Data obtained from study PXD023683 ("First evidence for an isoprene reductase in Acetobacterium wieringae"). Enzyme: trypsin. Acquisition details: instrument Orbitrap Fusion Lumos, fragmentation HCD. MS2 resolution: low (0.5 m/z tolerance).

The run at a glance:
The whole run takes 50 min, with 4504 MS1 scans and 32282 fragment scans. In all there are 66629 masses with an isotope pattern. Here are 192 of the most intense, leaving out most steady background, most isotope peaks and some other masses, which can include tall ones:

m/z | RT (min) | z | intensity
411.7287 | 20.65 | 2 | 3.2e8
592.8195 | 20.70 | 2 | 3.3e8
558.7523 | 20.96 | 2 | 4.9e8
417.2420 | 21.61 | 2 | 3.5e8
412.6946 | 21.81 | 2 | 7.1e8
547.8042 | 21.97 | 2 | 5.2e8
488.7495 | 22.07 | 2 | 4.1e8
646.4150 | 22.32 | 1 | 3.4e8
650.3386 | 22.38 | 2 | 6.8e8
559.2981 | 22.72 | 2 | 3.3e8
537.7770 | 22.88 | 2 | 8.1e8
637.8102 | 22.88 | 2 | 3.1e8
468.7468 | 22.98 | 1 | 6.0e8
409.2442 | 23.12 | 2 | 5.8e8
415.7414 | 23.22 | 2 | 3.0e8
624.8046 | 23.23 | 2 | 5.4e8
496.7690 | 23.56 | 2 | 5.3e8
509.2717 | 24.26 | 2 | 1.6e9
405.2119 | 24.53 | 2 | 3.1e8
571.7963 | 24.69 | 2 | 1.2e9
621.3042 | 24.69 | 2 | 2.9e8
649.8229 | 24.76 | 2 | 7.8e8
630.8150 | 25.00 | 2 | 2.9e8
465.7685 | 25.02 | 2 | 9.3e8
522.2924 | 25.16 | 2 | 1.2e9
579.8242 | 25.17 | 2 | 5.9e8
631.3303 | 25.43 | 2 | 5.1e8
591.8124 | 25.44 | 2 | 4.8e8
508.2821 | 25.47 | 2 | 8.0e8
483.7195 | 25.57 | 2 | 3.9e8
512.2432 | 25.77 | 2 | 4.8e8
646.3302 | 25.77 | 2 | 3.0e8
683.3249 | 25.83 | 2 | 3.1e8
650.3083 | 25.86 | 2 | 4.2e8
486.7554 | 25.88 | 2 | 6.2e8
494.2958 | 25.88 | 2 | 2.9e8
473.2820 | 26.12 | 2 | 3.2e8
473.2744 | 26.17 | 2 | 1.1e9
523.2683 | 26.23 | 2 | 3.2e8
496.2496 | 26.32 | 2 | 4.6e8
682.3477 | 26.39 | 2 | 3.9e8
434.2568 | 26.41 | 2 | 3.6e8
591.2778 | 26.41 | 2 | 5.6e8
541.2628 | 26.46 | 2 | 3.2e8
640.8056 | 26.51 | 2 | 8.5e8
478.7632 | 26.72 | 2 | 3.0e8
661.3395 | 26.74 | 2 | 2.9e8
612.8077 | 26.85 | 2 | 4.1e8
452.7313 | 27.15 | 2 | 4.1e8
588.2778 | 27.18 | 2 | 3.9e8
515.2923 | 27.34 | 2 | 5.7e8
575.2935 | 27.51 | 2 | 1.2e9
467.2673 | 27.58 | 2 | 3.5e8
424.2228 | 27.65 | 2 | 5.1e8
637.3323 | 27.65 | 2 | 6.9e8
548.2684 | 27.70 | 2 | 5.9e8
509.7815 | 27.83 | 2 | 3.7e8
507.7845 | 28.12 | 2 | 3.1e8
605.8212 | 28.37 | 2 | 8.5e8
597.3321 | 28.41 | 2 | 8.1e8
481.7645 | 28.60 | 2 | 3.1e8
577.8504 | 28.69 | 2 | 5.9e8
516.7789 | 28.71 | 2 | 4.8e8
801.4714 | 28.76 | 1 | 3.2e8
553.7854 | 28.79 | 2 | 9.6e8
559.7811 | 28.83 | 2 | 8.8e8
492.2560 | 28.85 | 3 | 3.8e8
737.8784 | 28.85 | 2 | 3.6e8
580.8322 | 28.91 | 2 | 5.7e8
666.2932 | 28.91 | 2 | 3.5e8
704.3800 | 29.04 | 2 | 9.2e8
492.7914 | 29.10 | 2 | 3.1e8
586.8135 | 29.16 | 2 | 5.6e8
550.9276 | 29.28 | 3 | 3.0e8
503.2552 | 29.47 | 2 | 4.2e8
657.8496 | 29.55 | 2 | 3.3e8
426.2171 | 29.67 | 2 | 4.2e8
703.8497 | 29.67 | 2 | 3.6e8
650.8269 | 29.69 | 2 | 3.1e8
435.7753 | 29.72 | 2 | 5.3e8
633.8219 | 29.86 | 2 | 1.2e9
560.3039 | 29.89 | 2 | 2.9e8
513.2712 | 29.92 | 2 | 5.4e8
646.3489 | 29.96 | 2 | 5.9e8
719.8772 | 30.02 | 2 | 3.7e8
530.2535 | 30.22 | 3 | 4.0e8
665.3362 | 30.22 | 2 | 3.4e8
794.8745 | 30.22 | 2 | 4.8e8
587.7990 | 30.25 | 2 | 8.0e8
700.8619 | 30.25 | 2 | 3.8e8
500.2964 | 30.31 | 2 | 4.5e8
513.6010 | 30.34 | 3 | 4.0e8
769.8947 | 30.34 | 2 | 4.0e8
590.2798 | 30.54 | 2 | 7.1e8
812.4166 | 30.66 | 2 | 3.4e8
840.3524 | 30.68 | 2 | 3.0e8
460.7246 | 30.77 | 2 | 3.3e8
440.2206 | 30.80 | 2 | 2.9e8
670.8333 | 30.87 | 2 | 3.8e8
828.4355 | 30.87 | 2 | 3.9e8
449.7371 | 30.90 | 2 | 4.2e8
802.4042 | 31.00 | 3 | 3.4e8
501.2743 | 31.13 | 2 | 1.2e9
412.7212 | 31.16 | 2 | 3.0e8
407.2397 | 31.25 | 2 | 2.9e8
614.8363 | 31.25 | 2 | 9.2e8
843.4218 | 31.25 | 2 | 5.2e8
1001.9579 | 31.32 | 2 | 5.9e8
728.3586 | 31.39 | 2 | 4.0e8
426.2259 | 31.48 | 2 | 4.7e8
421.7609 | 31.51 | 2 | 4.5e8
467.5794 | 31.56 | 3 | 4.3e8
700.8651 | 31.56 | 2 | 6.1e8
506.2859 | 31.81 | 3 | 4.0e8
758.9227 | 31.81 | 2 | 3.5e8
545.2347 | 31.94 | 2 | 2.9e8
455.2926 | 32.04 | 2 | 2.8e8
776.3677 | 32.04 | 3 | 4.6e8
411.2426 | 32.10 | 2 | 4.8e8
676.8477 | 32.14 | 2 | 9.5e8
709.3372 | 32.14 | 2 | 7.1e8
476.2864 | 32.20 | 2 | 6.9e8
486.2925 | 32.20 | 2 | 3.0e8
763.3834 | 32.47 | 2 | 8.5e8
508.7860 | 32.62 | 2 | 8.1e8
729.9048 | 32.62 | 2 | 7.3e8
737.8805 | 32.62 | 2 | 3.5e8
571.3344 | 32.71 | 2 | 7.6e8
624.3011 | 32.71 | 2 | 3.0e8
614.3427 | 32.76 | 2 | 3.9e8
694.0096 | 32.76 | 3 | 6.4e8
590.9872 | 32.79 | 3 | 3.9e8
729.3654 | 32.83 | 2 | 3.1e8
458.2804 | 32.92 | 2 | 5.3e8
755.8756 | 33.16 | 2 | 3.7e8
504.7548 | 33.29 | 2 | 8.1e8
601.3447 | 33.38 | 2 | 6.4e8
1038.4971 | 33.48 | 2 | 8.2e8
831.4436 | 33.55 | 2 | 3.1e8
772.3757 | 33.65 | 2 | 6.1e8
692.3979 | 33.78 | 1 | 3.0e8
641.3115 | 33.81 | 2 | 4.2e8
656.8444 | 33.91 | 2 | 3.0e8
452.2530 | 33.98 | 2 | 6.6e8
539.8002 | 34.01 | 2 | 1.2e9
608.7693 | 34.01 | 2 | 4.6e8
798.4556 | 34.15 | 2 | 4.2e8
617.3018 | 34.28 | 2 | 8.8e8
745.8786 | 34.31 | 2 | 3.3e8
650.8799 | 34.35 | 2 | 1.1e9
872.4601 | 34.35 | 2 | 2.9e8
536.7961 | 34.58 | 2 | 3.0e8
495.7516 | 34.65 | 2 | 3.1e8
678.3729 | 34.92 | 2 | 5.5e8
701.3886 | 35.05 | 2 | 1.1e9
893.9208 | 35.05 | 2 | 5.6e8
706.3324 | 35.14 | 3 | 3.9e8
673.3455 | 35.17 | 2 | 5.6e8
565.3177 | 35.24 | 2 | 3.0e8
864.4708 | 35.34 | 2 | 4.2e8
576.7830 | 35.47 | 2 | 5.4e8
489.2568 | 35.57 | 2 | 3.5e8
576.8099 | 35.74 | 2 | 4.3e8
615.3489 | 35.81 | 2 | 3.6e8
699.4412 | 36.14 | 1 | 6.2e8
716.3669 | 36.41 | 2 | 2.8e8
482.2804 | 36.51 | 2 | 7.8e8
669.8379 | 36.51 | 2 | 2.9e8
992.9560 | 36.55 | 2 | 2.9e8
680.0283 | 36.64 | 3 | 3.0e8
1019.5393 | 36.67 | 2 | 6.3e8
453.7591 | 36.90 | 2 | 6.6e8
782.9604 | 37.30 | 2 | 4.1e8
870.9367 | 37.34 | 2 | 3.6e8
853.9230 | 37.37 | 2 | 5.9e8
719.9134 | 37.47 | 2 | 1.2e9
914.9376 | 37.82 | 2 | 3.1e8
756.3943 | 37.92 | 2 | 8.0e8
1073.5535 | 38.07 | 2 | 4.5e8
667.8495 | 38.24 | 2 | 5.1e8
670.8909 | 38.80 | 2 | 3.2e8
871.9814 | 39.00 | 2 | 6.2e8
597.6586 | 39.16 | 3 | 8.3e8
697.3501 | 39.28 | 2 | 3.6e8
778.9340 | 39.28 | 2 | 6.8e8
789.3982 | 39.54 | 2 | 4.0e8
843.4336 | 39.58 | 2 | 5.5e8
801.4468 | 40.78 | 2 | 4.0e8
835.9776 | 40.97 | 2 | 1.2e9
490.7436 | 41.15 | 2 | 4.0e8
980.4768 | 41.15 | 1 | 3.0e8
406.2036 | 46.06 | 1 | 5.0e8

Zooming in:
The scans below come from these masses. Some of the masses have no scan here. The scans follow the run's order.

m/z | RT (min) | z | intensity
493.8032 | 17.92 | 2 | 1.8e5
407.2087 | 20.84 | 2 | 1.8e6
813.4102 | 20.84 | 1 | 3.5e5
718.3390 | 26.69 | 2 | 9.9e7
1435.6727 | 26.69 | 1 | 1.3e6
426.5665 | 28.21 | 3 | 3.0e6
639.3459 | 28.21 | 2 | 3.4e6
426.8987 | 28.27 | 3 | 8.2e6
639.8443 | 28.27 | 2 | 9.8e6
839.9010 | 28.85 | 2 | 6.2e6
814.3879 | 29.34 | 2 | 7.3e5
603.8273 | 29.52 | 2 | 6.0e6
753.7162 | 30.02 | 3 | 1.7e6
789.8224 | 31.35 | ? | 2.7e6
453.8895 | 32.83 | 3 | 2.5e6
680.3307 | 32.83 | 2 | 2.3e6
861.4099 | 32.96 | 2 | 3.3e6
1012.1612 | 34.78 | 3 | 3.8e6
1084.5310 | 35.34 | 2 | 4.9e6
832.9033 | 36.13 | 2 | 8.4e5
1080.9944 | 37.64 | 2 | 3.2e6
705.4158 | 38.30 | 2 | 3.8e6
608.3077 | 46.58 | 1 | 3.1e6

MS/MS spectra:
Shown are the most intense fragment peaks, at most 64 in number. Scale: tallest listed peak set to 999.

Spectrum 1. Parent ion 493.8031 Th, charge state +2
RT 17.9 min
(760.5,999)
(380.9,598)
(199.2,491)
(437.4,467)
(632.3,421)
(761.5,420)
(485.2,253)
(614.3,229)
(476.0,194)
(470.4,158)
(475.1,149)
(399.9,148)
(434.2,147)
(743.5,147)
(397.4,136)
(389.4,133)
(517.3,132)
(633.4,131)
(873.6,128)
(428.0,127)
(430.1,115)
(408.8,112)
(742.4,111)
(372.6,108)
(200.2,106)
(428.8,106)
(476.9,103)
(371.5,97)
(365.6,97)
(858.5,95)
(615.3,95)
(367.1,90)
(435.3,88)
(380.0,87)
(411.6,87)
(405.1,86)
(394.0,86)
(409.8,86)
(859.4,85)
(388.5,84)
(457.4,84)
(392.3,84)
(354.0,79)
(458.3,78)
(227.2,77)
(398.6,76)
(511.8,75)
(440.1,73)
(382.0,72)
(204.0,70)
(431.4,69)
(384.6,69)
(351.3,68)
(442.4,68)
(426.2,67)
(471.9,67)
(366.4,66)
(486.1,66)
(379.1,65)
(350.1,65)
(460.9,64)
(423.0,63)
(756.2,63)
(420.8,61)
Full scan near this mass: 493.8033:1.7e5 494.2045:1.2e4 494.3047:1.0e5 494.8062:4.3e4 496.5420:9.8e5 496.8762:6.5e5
Ion assignments:
389.4	y3
517.3	y4
632.3	y5
760.5	y6
380.9	y6²⁺
873.6	y7
437.4	y7²⁺
227.2	b2
470.4	b4
614.3	y5-H2O
199.2	a2
442.4	a4
615.3	y5-H2O iso1
633.4	y5 iso1
761.5	y6 iso1
Leading candidate: LIKDQNKK (confident, 99%)

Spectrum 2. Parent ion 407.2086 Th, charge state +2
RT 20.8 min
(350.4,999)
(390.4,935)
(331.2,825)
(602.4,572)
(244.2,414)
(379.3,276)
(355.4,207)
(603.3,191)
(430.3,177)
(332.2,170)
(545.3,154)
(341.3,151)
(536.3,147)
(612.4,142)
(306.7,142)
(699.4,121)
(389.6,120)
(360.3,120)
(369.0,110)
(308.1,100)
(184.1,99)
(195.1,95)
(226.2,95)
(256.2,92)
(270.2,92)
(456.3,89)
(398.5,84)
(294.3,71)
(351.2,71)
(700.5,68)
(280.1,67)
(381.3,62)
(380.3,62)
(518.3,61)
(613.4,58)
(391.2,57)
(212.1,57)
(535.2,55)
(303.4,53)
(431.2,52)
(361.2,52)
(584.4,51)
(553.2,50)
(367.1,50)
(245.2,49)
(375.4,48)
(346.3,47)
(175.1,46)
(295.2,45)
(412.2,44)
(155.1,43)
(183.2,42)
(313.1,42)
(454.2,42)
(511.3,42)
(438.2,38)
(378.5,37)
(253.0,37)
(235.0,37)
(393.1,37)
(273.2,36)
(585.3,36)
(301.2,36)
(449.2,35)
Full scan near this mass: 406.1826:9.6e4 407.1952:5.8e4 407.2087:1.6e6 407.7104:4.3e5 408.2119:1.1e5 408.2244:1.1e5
Ion assignments:
244.2	y2
331.2	y3
430.3	y4
545.3	y5
602.4	y6
699.4	y7
350.4	y7²⁺
212.1	b2
226.2	y2-H2O
412.2	y4-H2O
584.4	y6-H2O
195.1	b2-NH3
367.1	b4-NH3
553.2	b6-NH3
184.1	a2
398.5	precursor-H2O²⁺
431.2	y4 iso1
603.3	y6 iso1
700.5	y7 iso1
Leading candidate: NPGDVSPK (confident, 99%)

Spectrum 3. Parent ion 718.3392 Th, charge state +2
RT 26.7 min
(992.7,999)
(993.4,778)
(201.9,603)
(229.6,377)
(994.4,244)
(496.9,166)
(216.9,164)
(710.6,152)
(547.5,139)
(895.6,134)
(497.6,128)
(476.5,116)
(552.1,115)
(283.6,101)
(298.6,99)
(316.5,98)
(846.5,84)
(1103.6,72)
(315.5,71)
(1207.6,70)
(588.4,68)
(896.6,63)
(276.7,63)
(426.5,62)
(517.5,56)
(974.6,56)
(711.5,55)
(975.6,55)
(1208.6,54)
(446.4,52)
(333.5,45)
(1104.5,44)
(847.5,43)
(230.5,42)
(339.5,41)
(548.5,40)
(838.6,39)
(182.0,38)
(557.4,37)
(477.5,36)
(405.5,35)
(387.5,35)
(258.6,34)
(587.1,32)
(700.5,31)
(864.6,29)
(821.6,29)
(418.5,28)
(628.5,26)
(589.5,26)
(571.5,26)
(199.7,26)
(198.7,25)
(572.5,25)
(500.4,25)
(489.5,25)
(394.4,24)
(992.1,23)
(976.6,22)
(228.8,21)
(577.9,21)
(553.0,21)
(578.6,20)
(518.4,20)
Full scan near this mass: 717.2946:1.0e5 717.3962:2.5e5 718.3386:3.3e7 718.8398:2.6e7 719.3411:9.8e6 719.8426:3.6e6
Ion assignments:
405.5	y3
476.5	y4
547.5	y5
710.6	y6
838.6	y7
895.6	y8
992.7	y9
496.9	y9²⁺
316.5	b3
821.6	y7-NH3
974.6	y9-H2O
552.1	y10-H2O²⁺
426.5	b4-H2O
477.5	y4 iso1
548.5	y5 iso1
711.5	y6 iso1
896.6	y8 iso1
Leading candidate: DLSQPGQYAAEEK (confident, 99%)

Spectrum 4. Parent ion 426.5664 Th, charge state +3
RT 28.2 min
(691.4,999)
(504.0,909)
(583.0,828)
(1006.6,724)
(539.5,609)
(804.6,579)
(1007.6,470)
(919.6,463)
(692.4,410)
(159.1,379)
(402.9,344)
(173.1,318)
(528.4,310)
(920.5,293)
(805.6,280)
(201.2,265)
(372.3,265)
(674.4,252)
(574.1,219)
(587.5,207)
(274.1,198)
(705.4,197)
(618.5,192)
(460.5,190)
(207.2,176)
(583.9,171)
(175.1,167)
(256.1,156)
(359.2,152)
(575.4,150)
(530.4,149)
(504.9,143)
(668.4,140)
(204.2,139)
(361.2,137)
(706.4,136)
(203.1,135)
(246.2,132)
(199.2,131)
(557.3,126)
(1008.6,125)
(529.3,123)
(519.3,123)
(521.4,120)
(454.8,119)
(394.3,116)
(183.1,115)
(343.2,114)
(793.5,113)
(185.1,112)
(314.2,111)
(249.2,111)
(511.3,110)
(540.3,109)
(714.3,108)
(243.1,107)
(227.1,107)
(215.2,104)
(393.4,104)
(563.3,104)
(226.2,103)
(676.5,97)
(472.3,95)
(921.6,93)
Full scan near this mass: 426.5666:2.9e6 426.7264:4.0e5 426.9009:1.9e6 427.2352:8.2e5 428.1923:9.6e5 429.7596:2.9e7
Ion assignments:
372.3	y3
528.4	y4
691.4	y5
804.6	y6
402.9	y6²⁺
919.6	y7
460.5	y7²⁺
1006.6	y8
504.0	y8²⁺
539.5	y9²⁺
583.0	y10²⁺
201.2	b2
359.2	b4
511.3	y4-NH3
674.4	y5-NH3
557.3	b10-H2O²⁺
173.1	a2
529.3	y4 iso1
692.4	y5 iso1
805.6	y6 iso1
920.5	y7 iso1
1007.6	y8 iso1
Leading candidate: LSASDLYRPQK (confident, 99%)

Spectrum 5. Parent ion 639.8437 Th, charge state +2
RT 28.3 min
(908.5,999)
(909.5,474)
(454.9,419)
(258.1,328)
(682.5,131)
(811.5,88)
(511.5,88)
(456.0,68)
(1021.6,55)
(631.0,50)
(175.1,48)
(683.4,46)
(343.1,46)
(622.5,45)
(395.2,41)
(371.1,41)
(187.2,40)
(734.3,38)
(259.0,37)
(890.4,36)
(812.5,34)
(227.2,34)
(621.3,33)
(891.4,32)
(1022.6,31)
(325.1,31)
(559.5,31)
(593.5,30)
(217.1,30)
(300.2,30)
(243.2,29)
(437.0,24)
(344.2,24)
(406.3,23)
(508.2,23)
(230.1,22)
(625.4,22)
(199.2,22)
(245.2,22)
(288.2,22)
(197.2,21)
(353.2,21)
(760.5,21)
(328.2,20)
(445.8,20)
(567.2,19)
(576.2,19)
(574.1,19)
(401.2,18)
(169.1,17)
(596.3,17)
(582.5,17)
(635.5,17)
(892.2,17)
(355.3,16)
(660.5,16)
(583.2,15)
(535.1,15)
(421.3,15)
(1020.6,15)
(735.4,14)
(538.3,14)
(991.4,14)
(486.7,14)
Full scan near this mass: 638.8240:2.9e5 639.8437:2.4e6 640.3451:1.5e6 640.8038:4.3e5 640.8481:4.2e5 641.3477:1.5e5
Ion assignments:
175.1	y1
288.2	y2
625.4	y5
682.5	y6
811.5	y7
406.3	y7²⁺
908.5	y8
454.9	y8²⁺
1021.6	y9
511.5	y9²⁺
258.1	b3
371.1	b4
890.4	y8-H2O
353.2	b4-H2O
230.1	a3
343.1	a4
631.0	precursor-H2O²⁺
683.4	y6 iso1
812.5	y7 iso1
909.5	y8 iso1
1022.6	y9 iso1
Leading candidate: AGELPEGSHILR (confident, 99%)

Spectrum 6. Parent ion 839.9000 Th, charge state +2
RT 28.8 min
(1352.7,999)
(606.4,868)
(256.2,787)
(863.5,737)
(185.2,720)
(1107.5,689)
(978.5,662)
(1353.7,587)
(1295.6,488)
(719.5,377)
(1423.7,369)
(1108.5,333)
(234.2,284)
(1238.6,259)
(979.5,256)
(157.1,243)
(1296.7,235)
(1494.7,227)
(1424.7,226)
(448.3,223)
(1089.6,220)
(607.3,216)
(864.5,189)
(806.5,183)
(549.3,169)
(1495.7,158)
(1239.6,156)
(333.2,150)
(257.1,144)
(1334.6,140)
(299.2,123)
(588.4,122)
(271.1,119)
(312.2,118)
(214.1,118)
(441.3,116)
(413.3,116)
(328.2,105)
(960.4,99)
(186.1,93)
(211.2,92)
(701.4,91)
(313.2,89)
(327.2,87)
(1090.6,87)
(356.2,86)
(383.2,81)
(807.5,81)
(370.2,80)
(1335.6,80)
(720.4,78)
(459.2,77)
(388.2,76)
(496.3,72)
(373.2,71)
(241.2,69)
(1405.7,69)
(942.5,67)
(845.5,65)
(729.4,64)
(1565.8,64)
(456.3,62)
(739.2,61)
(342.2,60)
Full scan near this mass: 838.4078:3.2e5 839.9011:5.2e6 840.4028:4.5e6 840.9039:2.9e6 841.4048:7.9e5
Ion assignments:
234.2	y2
333.2	y3
448.3	y4
549.3	y5
606.4	y6
719.5	y7
806.5	y8
863.5	y9
978.5	y10
1107.5	y11
1238.6	y12
1295.6	y13
1352.7	y14
1423.7	y15
1494.7	y16
1565.8	y17
185.2	b2
256.2	b3
327.2	b4
441.3	b6
701.4	b8
960.4	b11
588.4	y6-H2O
845.5	y9-H2O
1089.6	y11-H2O
1334.6	y14-H2O
1405.7	y15-H2O
942.5	b11-H2O
157.1	a2
299.2	a4
356.2	a5
413.3	a6
607.3	y6 iso1
720.4	y7 iso1
807.5	y8 iso1
864.5	y9 iso1
979.5	y10 iso1
1108.5	y11 iso1
1239.6	y12 iso1
1296.7	y13 iso1
1353.7	y14 iso1
1424.7	y15 iso1
1495.7	y16 iso1
Leading candidate: IAAAGGMEDGSIGTDVSK (confident, 99%)

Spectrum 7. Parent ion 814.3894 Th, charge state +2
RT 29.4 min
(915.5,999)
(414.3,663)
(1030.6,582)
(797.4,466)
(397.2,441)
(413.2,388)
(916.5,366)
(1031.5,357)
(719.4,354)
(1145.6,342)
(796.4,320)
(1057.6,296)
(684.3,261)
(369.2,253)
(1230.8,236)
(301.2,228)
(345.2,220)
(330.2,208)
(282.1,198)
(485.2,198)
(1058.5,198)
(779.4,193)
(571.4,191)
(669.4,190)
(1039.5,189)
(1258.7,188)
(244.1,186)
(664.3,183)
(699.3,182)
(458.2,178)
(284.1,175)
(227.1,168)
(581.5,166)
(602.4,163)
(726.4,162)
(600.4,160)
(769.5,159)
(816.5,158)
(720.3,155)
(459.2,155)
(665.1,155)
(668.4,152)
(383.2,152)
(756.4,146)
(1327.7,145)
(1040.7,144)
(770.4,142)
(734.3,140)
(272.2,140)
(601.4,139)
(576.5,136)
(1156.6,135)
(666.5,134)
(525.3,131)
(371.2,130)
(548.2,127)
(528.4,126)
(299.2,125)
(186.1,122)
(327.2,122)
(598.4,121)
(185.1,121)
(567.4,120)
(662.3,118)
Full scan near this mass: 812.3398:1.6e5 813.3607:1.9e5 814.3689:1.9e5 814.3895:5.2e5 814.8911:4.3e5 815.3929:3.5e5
Ion assignments:
662.3	y6
719.4	y7
915.5	y9
1030.6	y10
1327.7	y13
664.3	y13²⁺
186.1	b2
301.2	b3
485.2	b5
598.4	b6
413.2	y4-H2O
414.3	y4-NH3
284.1	b3-NH3
720.3	y7 iso1
916.5	y9 iso1
1031.5	y10 iso1
Leading candidate: ANDPSIDPVGAC[+57.0215]VGQK (probable, 90%)

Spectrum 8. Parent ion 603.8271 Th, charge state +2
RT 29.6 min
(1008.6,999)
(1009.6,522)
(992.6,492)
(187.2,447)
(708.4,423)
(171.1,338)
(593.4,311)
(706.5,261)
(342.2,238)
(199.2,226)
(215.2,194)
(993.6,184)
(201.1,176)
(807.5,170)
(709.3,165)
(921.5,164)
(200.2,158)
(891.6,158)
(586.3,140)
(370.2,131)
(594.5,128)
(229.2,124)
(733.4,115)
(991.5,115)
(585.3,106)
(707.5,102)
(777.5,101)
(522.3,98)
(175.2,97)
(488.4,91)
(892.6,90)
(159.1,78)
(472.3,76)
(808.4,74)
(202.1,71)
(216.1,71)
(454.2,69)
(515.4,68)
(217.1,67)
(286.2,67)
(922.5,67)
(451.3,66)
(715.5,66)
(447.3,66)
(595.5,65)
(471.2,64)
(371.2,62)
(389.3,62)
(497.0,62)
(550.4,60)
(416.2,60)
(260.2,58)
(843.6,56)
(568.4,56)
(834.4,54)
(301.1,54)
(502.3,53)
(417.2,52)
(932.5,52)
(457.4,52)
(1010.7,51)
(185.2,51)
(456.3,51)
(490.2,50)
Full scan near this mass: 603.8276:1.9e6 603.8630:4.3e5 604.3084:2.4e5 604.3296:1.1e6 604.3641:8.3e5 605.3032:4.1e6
Ion assignments:
175.2	y1
451.3	y3
522.3	y4
593.4	y5
708.4	y6
807.5	y7
921.5	y8
1008.6	y9
199.2	b2
286.2	b3
991.5	y9-NH3
171.1	a2
586.3	a6
594.5	y5 iso1
709.3	y6 iso1
808.4	y7 iso1
922.5	y8 iso1
1009.6	y9 iso1
Leading candidate: VVSNVDAAIYR (confident, 99%)

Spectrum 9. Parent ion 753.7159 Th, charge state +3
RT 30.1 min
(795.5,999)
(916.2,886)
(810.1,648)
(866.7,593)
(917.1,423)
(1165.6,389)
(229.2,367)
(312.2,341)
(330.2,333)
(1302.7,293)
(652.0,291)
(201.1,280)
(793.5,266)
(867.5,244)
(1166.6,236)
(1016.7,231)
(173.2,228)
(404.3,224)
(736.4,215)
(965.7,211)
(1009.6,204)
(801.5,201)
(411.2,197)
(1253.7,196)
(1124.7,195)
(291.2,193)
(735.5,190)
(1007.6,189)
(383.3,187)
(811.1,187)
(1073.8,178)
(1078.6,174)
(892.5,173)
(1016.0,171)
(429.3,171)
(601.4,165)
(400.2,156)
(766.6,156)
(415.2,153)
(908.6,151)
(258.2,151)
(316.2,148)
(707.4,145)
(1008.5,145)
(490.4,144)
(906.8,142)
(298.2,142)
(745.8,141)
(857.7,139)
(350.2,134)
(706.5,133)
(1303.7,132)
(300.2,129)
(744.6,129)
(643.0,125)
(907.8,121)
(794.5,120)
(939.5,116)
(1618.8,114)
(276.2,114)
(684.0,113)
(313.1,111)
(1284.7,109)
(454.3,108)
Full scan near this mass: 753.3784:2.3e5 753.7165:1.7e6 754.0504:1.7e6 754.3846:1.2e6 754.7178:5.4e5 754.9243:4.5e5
Ion assignments:
276.2	y2
490.4	y4
706.5	y6
793.5	y7
892.5	y8
1007.6	y9
1078.6	y10
1165.6	y11
1302.7	y12
652.0	y12²⁺
766.6	y14²⁺
1618.8	y15
810.1	y15²⁺
866.7	y16²⁺
916.2	y17²⁺
965.7	y18²⁺
1016.0	y19²⁺
1073.8	y20²⁺
229.2	b2
330.2	b3
429.3	b4
258.2	y2-H2O
601.4	y5-H2O
1284.7	y12-H2O
643.0	y12-H2O²⁺
312.2	b3-H2O
411.2	b4-H2O
939.5	b9-H2O
201.1	a2
794.5	y7 iso1
1008.5	y9 iso1
1166.6	y11 iso1
1303.7	y12 iso1
Leading candidate: IDTVVISTQHSADVSSETIEK (confident, 99%)

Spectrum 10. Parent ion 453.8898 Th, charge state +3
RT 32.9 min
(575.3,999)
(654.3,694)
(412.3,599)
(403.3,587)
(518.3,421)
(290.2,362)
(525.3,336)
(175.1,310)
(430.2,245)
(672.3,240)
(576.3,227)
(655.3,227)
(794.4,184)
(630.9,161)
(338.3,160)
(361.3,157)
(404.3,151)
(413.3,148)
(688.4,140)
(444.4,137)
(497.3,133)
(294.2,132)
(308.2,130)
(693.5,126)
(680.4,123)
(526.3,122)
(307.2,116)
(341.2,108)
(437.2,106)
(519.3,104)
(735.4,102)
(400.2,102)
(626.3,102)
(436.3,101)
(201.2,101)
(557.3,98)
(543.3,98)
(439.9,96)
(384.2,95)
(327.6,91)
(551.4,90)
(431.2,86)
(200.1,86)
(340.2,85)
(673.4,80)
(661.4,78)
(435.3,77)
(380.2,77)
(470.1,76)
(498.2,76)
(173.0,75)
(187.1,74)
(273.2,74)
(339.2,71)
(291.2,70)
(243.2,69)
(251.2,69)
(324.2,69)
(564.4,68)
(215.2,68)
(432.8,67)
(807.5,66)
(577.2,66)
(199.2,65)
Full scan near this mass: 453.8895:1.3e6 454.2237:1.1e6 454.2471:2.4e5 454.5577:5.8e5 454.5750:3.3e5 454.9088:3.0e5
Ion assignments:
175.1	y1
290.2	y2
403.3	y3
518.3	y4
575.3	y5
688.4	y6
430.2	b3
543.3	b4
672.3	b5
273.2	y2-NH3
654.3	b5-H2O
384.2	b6-H2O²⁺
525.3	b4-H2O or y9-H2O²⁺
404.3	y3 iso1
431.2	b3 iso1
519.3	y4 iso1
576.3	y5 iso1
655.3	b5-H2O iso1
673.4	b5 iso1
Leading candidate: EYHIELGDLDR (confident, 99%)

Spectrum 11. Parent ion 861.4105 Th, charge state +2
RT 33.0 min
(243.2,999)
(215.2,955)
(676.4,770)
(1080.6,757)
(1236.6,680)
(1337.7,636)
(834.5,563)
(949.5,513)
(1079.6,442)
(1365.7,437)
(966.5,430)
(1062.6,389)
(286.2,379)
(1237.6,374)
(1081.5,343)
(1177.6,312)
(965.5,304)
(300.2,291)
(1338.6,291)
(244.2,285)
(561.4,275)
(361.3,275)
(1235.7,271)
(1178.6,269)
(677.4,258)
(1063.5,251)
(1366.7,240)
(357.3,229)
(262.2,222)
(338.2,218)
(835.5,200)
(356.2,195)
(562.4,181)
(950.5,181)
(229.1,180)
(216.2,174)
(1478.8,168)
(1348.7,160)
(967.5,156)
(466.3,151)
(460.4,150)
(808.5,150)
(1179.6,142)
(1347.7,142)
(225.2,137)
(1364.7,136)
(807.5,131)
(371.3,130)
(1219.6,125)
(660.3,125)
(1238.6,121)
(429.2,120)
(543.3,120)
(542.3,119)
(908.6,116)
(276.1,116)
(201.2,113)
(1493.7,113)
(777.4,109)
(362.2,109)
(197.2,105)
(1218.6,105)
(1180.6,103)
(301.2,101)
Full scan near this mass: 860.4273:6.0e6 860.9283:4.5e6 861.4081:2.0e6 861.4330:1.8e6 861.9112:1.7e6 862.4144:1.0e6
Ion assignments:
466.3	y3
676.4	y5
777.4	y6
834.5	y7
949.5	y8
1062.6	y9
1177.6	y10
1337.7	y11
1493.7	y13
229.1	b2
286.2	b3
660.3	b6
561.4	y4-H2O
201.2	a2
357.3	a4
677.4	y5 iso1
835.5	y7 iso1
950.5	y8 iso1
1063.5	y9 iso1
1178.6	y10 iso1
1338.6	y11 iso1
Leading candidate: VEGVC[+57.0215]DLDGTPLYQR (confident, 99%)

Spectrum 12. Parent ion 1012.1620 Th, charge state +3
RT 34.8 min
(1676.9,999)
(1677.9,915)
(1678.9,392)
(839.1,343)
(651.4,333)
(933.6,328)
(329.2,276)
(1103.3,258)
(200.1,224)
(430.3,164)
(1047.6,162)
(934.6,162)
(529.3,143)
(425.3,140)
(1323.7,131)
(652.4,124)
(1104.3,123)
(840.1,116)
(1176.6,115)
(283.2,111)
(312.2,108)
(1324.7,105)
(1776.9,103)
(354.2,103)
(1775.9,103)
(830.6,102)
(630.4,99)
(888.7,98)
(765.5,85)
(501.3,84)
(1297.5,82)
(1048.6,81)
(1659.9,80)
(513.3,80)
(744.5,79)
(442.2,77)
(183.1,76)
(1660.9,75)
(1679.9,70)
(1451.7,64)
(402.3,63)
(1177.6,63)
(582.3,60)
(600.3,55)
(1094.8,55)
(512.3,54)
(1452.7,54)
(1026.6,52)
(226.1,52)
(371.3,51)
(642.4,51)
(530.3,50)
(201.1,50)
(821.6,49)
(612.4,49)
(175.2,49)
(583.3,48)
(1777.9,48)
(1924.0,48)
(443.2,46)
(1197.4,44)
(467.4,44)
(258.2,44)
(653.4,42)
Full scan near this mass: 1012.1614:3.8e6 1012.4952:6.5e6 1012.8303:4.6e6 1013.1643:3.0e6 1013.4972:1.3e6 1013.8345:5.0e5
Ion assignments:
175.2	y1
312.2	y2
425.3	y3
651.4	y5
765.5	y6
933.6	y8
467.4	y8²⁺
1047.6	y9
1176.6	y10
1323.7	y11
1451.7	y12
1676.9	y14
839.1	y14²⁺
1775.9	y15
888.7	y15²⁺
1103.3	y19²⁺
1197.4	y21²⁺
1297.5	y23²⁺
200.1	b2
329.2	b3
442.2	b4
513.3	b5
642.4	b6
630.4	b12²⁺
1659.9	y14-NH3
183.1	b2-NH3
652.4	y5 iso1
934.6	y8 iso1
1048.6	y9 iso1
1177.6	y10 iso1
1324.7	y11 iso1
1452.7	y12 iso1
1660.9	y14-NH3 iso1
1677.9	y14 iso1
1776.9	y15 iso1
Leading candidate: AQELAESTPNAFVPQQFENPANPEIHR (confident, 99%)

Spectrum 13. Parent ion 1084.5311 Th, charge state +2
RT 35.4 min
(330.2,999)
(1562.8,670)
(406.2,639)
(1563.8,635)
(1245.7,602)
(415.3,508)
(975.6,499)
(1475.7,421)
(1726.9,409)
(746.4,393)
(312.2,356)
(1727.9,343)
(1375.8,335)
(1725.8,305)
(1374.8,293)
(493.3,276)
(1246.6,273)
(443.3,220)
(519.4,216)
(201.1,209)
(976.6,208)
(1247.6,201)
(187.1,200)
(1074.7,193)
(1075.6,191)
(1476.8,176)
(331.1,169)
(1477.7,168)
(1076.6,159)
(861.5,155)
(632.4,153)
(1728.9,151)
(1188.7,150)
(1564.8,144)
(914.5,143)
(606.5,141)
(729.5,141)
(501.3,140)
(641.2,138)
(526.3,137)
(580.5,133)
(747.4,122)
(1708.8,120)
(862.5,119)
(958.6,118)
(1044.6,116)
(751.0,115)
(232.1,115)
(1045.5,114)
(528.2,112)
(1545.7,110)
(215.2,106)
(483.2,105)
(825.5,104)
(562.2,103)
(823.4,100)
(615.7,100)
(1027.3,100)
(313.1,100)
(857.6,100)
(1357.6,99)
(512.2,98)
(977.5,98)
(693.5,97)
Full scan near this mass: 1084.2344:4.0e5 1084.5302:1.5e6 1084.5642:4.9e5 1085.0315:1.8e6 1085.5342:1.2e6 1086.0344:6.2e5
Ion assignments:
406.2	y3
519.4	y4
632.4	y5
746.4	y6
861.5	y7
975.6	y8
1074.7	y9
1188.7	y10
1245.7	y11
1374.8	y12
1475.7	y13
1562.8	y14
1725.8	y15
215.2	b2
330.2	b3
443.3	b4
606.5	b5
693.5	b6
501.3	y4-H2O
958.6	y8-NH3
1357.6	y12-NH3
1545.7	y14-NH3
1708.8	y15-NH3
312.2	b3-H2O
187.1	a2
415.3	a4
729.5	y6-NH3 or y13-H2O²⁺
747.4	y6 iso1
976.6	y8 iso1
1246.6	y11 iso1
1476.8	y13 iso1
1563.8	y14 iso1
Leading candidate: ITDIYSTEGNVNDNLLC[+57.0215]VK (confident, 99%)

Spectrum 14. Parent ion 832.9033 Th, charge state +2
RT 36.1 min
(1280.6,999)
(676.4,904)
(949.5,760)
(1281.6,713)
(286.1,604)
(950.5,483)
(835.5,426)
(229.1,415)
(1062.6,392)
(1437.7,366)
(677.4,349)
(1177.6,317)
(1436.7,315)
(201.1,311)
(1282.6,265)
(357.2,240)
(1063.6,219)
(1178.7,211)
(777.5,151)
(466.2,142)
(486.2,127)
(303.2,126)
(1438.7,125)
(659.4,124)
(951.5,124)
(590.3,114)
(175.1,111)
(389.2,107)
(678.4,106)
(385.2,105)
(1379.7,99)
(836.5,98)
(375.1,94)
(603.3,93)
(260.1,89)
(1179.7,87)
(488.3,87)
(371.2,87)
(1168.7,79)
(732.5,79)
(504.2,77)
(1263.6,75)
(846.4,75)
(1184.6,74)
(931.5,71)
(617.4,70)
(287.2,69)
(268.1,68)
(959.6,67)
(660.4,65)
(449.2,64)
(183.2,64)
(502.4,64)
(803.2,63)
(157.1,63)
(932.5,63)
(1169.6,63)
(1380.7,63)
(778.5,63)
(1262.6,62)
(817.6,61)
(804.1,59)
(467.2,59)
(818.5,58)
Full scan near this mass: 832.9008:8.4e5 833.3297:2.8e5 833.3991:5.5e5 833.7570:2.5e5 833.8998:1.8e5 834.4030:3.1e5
Relative to scan 11, this peptide measures about 57.01 Da lighter. Shared peaks include that scan's b2, b3, y3, y5, y6, y8, y9 and y10. Moved by the same mass: that scan's b6 to 603.3, y11 to 1280.6, y13 to 1436.7.
Ion assignments:
175.1	y1
303.2	y2
466.2	y3
676.4	y5
777.5	y6
949.5	y8
1062.6	y9
1177.6	y10
1280.6	y11
1379.7	y12
1436.7	y13
229.1	b2
286.1	b3
385.2	b4
488.3	b5
603.3	b6
157.1	y1-H2O
449.2	y3-NH3
659.4	y5-NH3
817.6	y7-NH3
931.5	y8-H2O
1262.6	y11-H2O
1263.6	y11-NH3
268.1	b3-H2O
201.1	a2
357.2	a4
467.2	y3 iso1
660.4	y5-NH3 iso1
677.4	y5 iso1
778.5	y6 iso1
950.5	y8 iso1
1063.6	y9 iso1
1178.7	y10 iso1
1281.6	y11 iso1
1380.7	y12 iso1
Leading candidate: VEGVCDLDGTPLYQR (confident, 99%)

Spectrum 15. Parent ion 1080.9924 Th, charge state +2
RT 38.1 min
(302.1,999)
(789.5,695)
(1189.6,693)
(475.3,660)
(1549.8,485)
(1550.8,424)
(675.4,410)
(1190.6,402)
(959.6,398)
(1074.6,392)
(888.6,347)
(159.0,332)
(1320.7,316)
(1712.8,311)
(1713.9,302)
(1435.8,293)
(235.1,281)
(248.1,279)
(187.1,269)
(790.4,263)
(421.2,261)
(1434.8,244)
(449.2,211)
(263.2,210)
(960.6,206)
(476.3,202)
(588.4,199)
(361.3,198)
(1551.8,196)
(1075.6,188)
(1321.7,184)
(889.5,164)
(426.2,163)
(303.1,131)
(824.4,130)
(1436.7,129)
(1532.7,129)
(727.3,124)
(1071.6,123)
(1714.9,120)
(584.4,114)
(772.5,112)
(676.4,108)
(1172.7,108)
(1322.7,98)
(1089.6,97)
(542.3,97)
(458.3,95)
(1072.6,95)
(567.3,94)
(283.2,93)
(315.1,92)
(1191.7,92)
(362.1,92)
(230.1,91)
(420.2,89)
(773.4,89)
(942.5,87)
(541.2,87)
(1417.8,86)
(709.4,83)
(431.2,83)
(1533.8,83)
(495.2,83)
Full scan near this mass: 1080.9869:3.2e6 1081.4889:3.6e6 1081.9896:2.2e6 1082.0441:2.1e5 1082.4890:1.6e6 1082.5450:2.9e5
Ion assignments:
248.1	y2
361.3	y3
475.3	y4
588.4	y5
675.4	y6
789.5	y7
888.6	y8
959.6	y9
1074.6	y10
1189.6	y11
1320.7	y12
1434.8	y13
1549.8	y14
1712.8	y15
187.1	b2
302.1	b3
449.2	b4
727.3	b6
230.1	y2-H2O
458.3	y4-NH3
772.5	y7-NH3
942.5	y9-NH3
1172.7	y11-NH3
1417.8	y13-NH3
1532.7	y14-NH3
431.2	b4-H2O
709.4	b6-H2O
824.4	b7-NH3
159.0	a2
421.2	a4
584.4	a5
476.3	y4 iso1
676.4	y6 iso1
790.4	y7 iso1
889.5	y8 iso1
960.6	y9 iso1
1075.6	y10 iso1
1190.6	y11 iso1
1321.7	y12 iso1
1533.8	y14-NH3 iso1
1550.8	y14 iso1
1713.9	y15 iso1
Leading candidate: SVDFYDNMDDAVNSINLTK (confident, 99%)

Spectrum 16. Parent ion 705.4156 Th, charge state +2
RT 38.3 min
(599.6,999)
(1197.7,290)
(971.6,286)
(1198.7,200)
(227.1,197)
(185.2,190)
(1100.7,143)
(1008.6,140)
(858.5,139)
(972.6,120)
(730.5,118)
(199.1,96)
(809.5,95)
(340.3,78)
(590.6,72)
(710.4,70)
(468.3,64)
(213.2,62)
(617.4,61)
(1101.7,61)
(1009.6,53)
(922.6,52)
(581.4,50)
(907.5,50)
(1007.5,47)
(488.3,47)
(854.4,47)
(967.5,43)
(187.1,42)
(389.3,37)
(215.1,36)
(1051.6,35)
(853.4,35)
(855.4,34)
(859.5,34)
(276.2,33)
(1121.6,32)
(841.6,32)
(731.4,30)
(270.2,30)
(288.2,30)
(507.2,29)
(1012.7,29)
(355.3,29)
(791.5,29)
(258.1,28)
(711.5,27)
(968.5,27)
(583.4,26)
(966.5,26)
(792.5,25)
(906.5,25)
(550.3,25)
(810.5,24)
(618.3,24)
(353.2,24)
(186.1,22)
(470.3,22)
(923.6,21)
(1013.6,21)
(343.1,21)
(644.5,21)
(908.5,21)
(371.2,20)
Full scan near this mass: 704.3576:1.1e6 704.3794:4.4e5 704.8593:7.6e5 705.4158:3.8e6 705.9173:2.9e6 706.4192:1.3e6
Ion assignments:
276.2	y2
389.3	y3
488.3	y4
617.4	y5
730.5	y6
858.5	y7
971.6	y8
1100.7	y9
1197.7	y10
599.6	y10²⁺
213.2	b2
922.6	b8
258.1	y2-H2O
371.2	y3-H2O
470.3	y4-H2O
841.6	y7-NH3
185.2	a2
618.3	y5 iso1
731.4	y6 iso1
859.5	y7 iso1
923.6	b8 iso1
972.6	y8 iso1
1101.7	y9 iso1
1198.7	y10 iso1
Leading candidate: IVPELQLEVLEK (confident, 99%)

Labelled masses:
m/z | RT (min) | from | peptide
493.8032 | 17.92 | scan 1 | LIKDQNKK
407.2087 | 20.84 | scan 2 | NPGDVSPK
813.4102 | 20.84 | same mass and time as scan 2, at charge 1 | NPGDVSPK
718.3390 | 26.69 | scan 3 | DLSQPGQYAAEEK
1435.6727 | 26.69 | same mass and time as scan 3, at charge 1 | DLSQPGQYAAEEK
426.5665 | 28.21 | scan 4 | LSASDLYRPQK
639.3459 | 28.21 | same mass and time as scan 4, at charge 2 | LSASDLYRPQK
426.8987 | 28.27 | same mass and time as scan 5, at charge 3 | AGELPEGSHILR
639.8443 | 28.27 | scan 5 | AGELPEGSHILR
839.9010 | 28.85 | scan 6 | IAAAGGMEDGSIGTDVSK
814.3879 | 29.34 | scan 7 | ANDPSIDPVGAC[+57.0215]VGQK
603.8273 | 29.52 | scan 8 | VVSNVDAAIYR
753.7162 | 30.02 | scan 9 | IDTVVISTQHSADVSSETIEK
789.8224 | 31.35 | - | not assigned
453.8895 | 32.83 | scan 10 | EYHIELGDLDR
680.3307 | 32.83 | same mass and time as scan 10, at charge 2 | EYHIELGDLDR
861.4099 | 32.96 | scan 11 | VEGVC[+57.0215]DLDGTPLYQR
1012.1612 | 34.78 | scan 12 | AQELAESTPNAFVPQQFENPANPEIHR
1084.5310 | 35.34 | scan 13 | ITDIYSTEGNVNDNLLC[+57.0215]VK
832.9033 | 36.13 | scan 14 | VEGVCDLDGTPLYQR
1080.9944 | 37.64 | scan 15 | SVDFYDNMDDAVNSINLTK
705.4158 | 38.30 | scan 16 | IVPELQLEVLEK
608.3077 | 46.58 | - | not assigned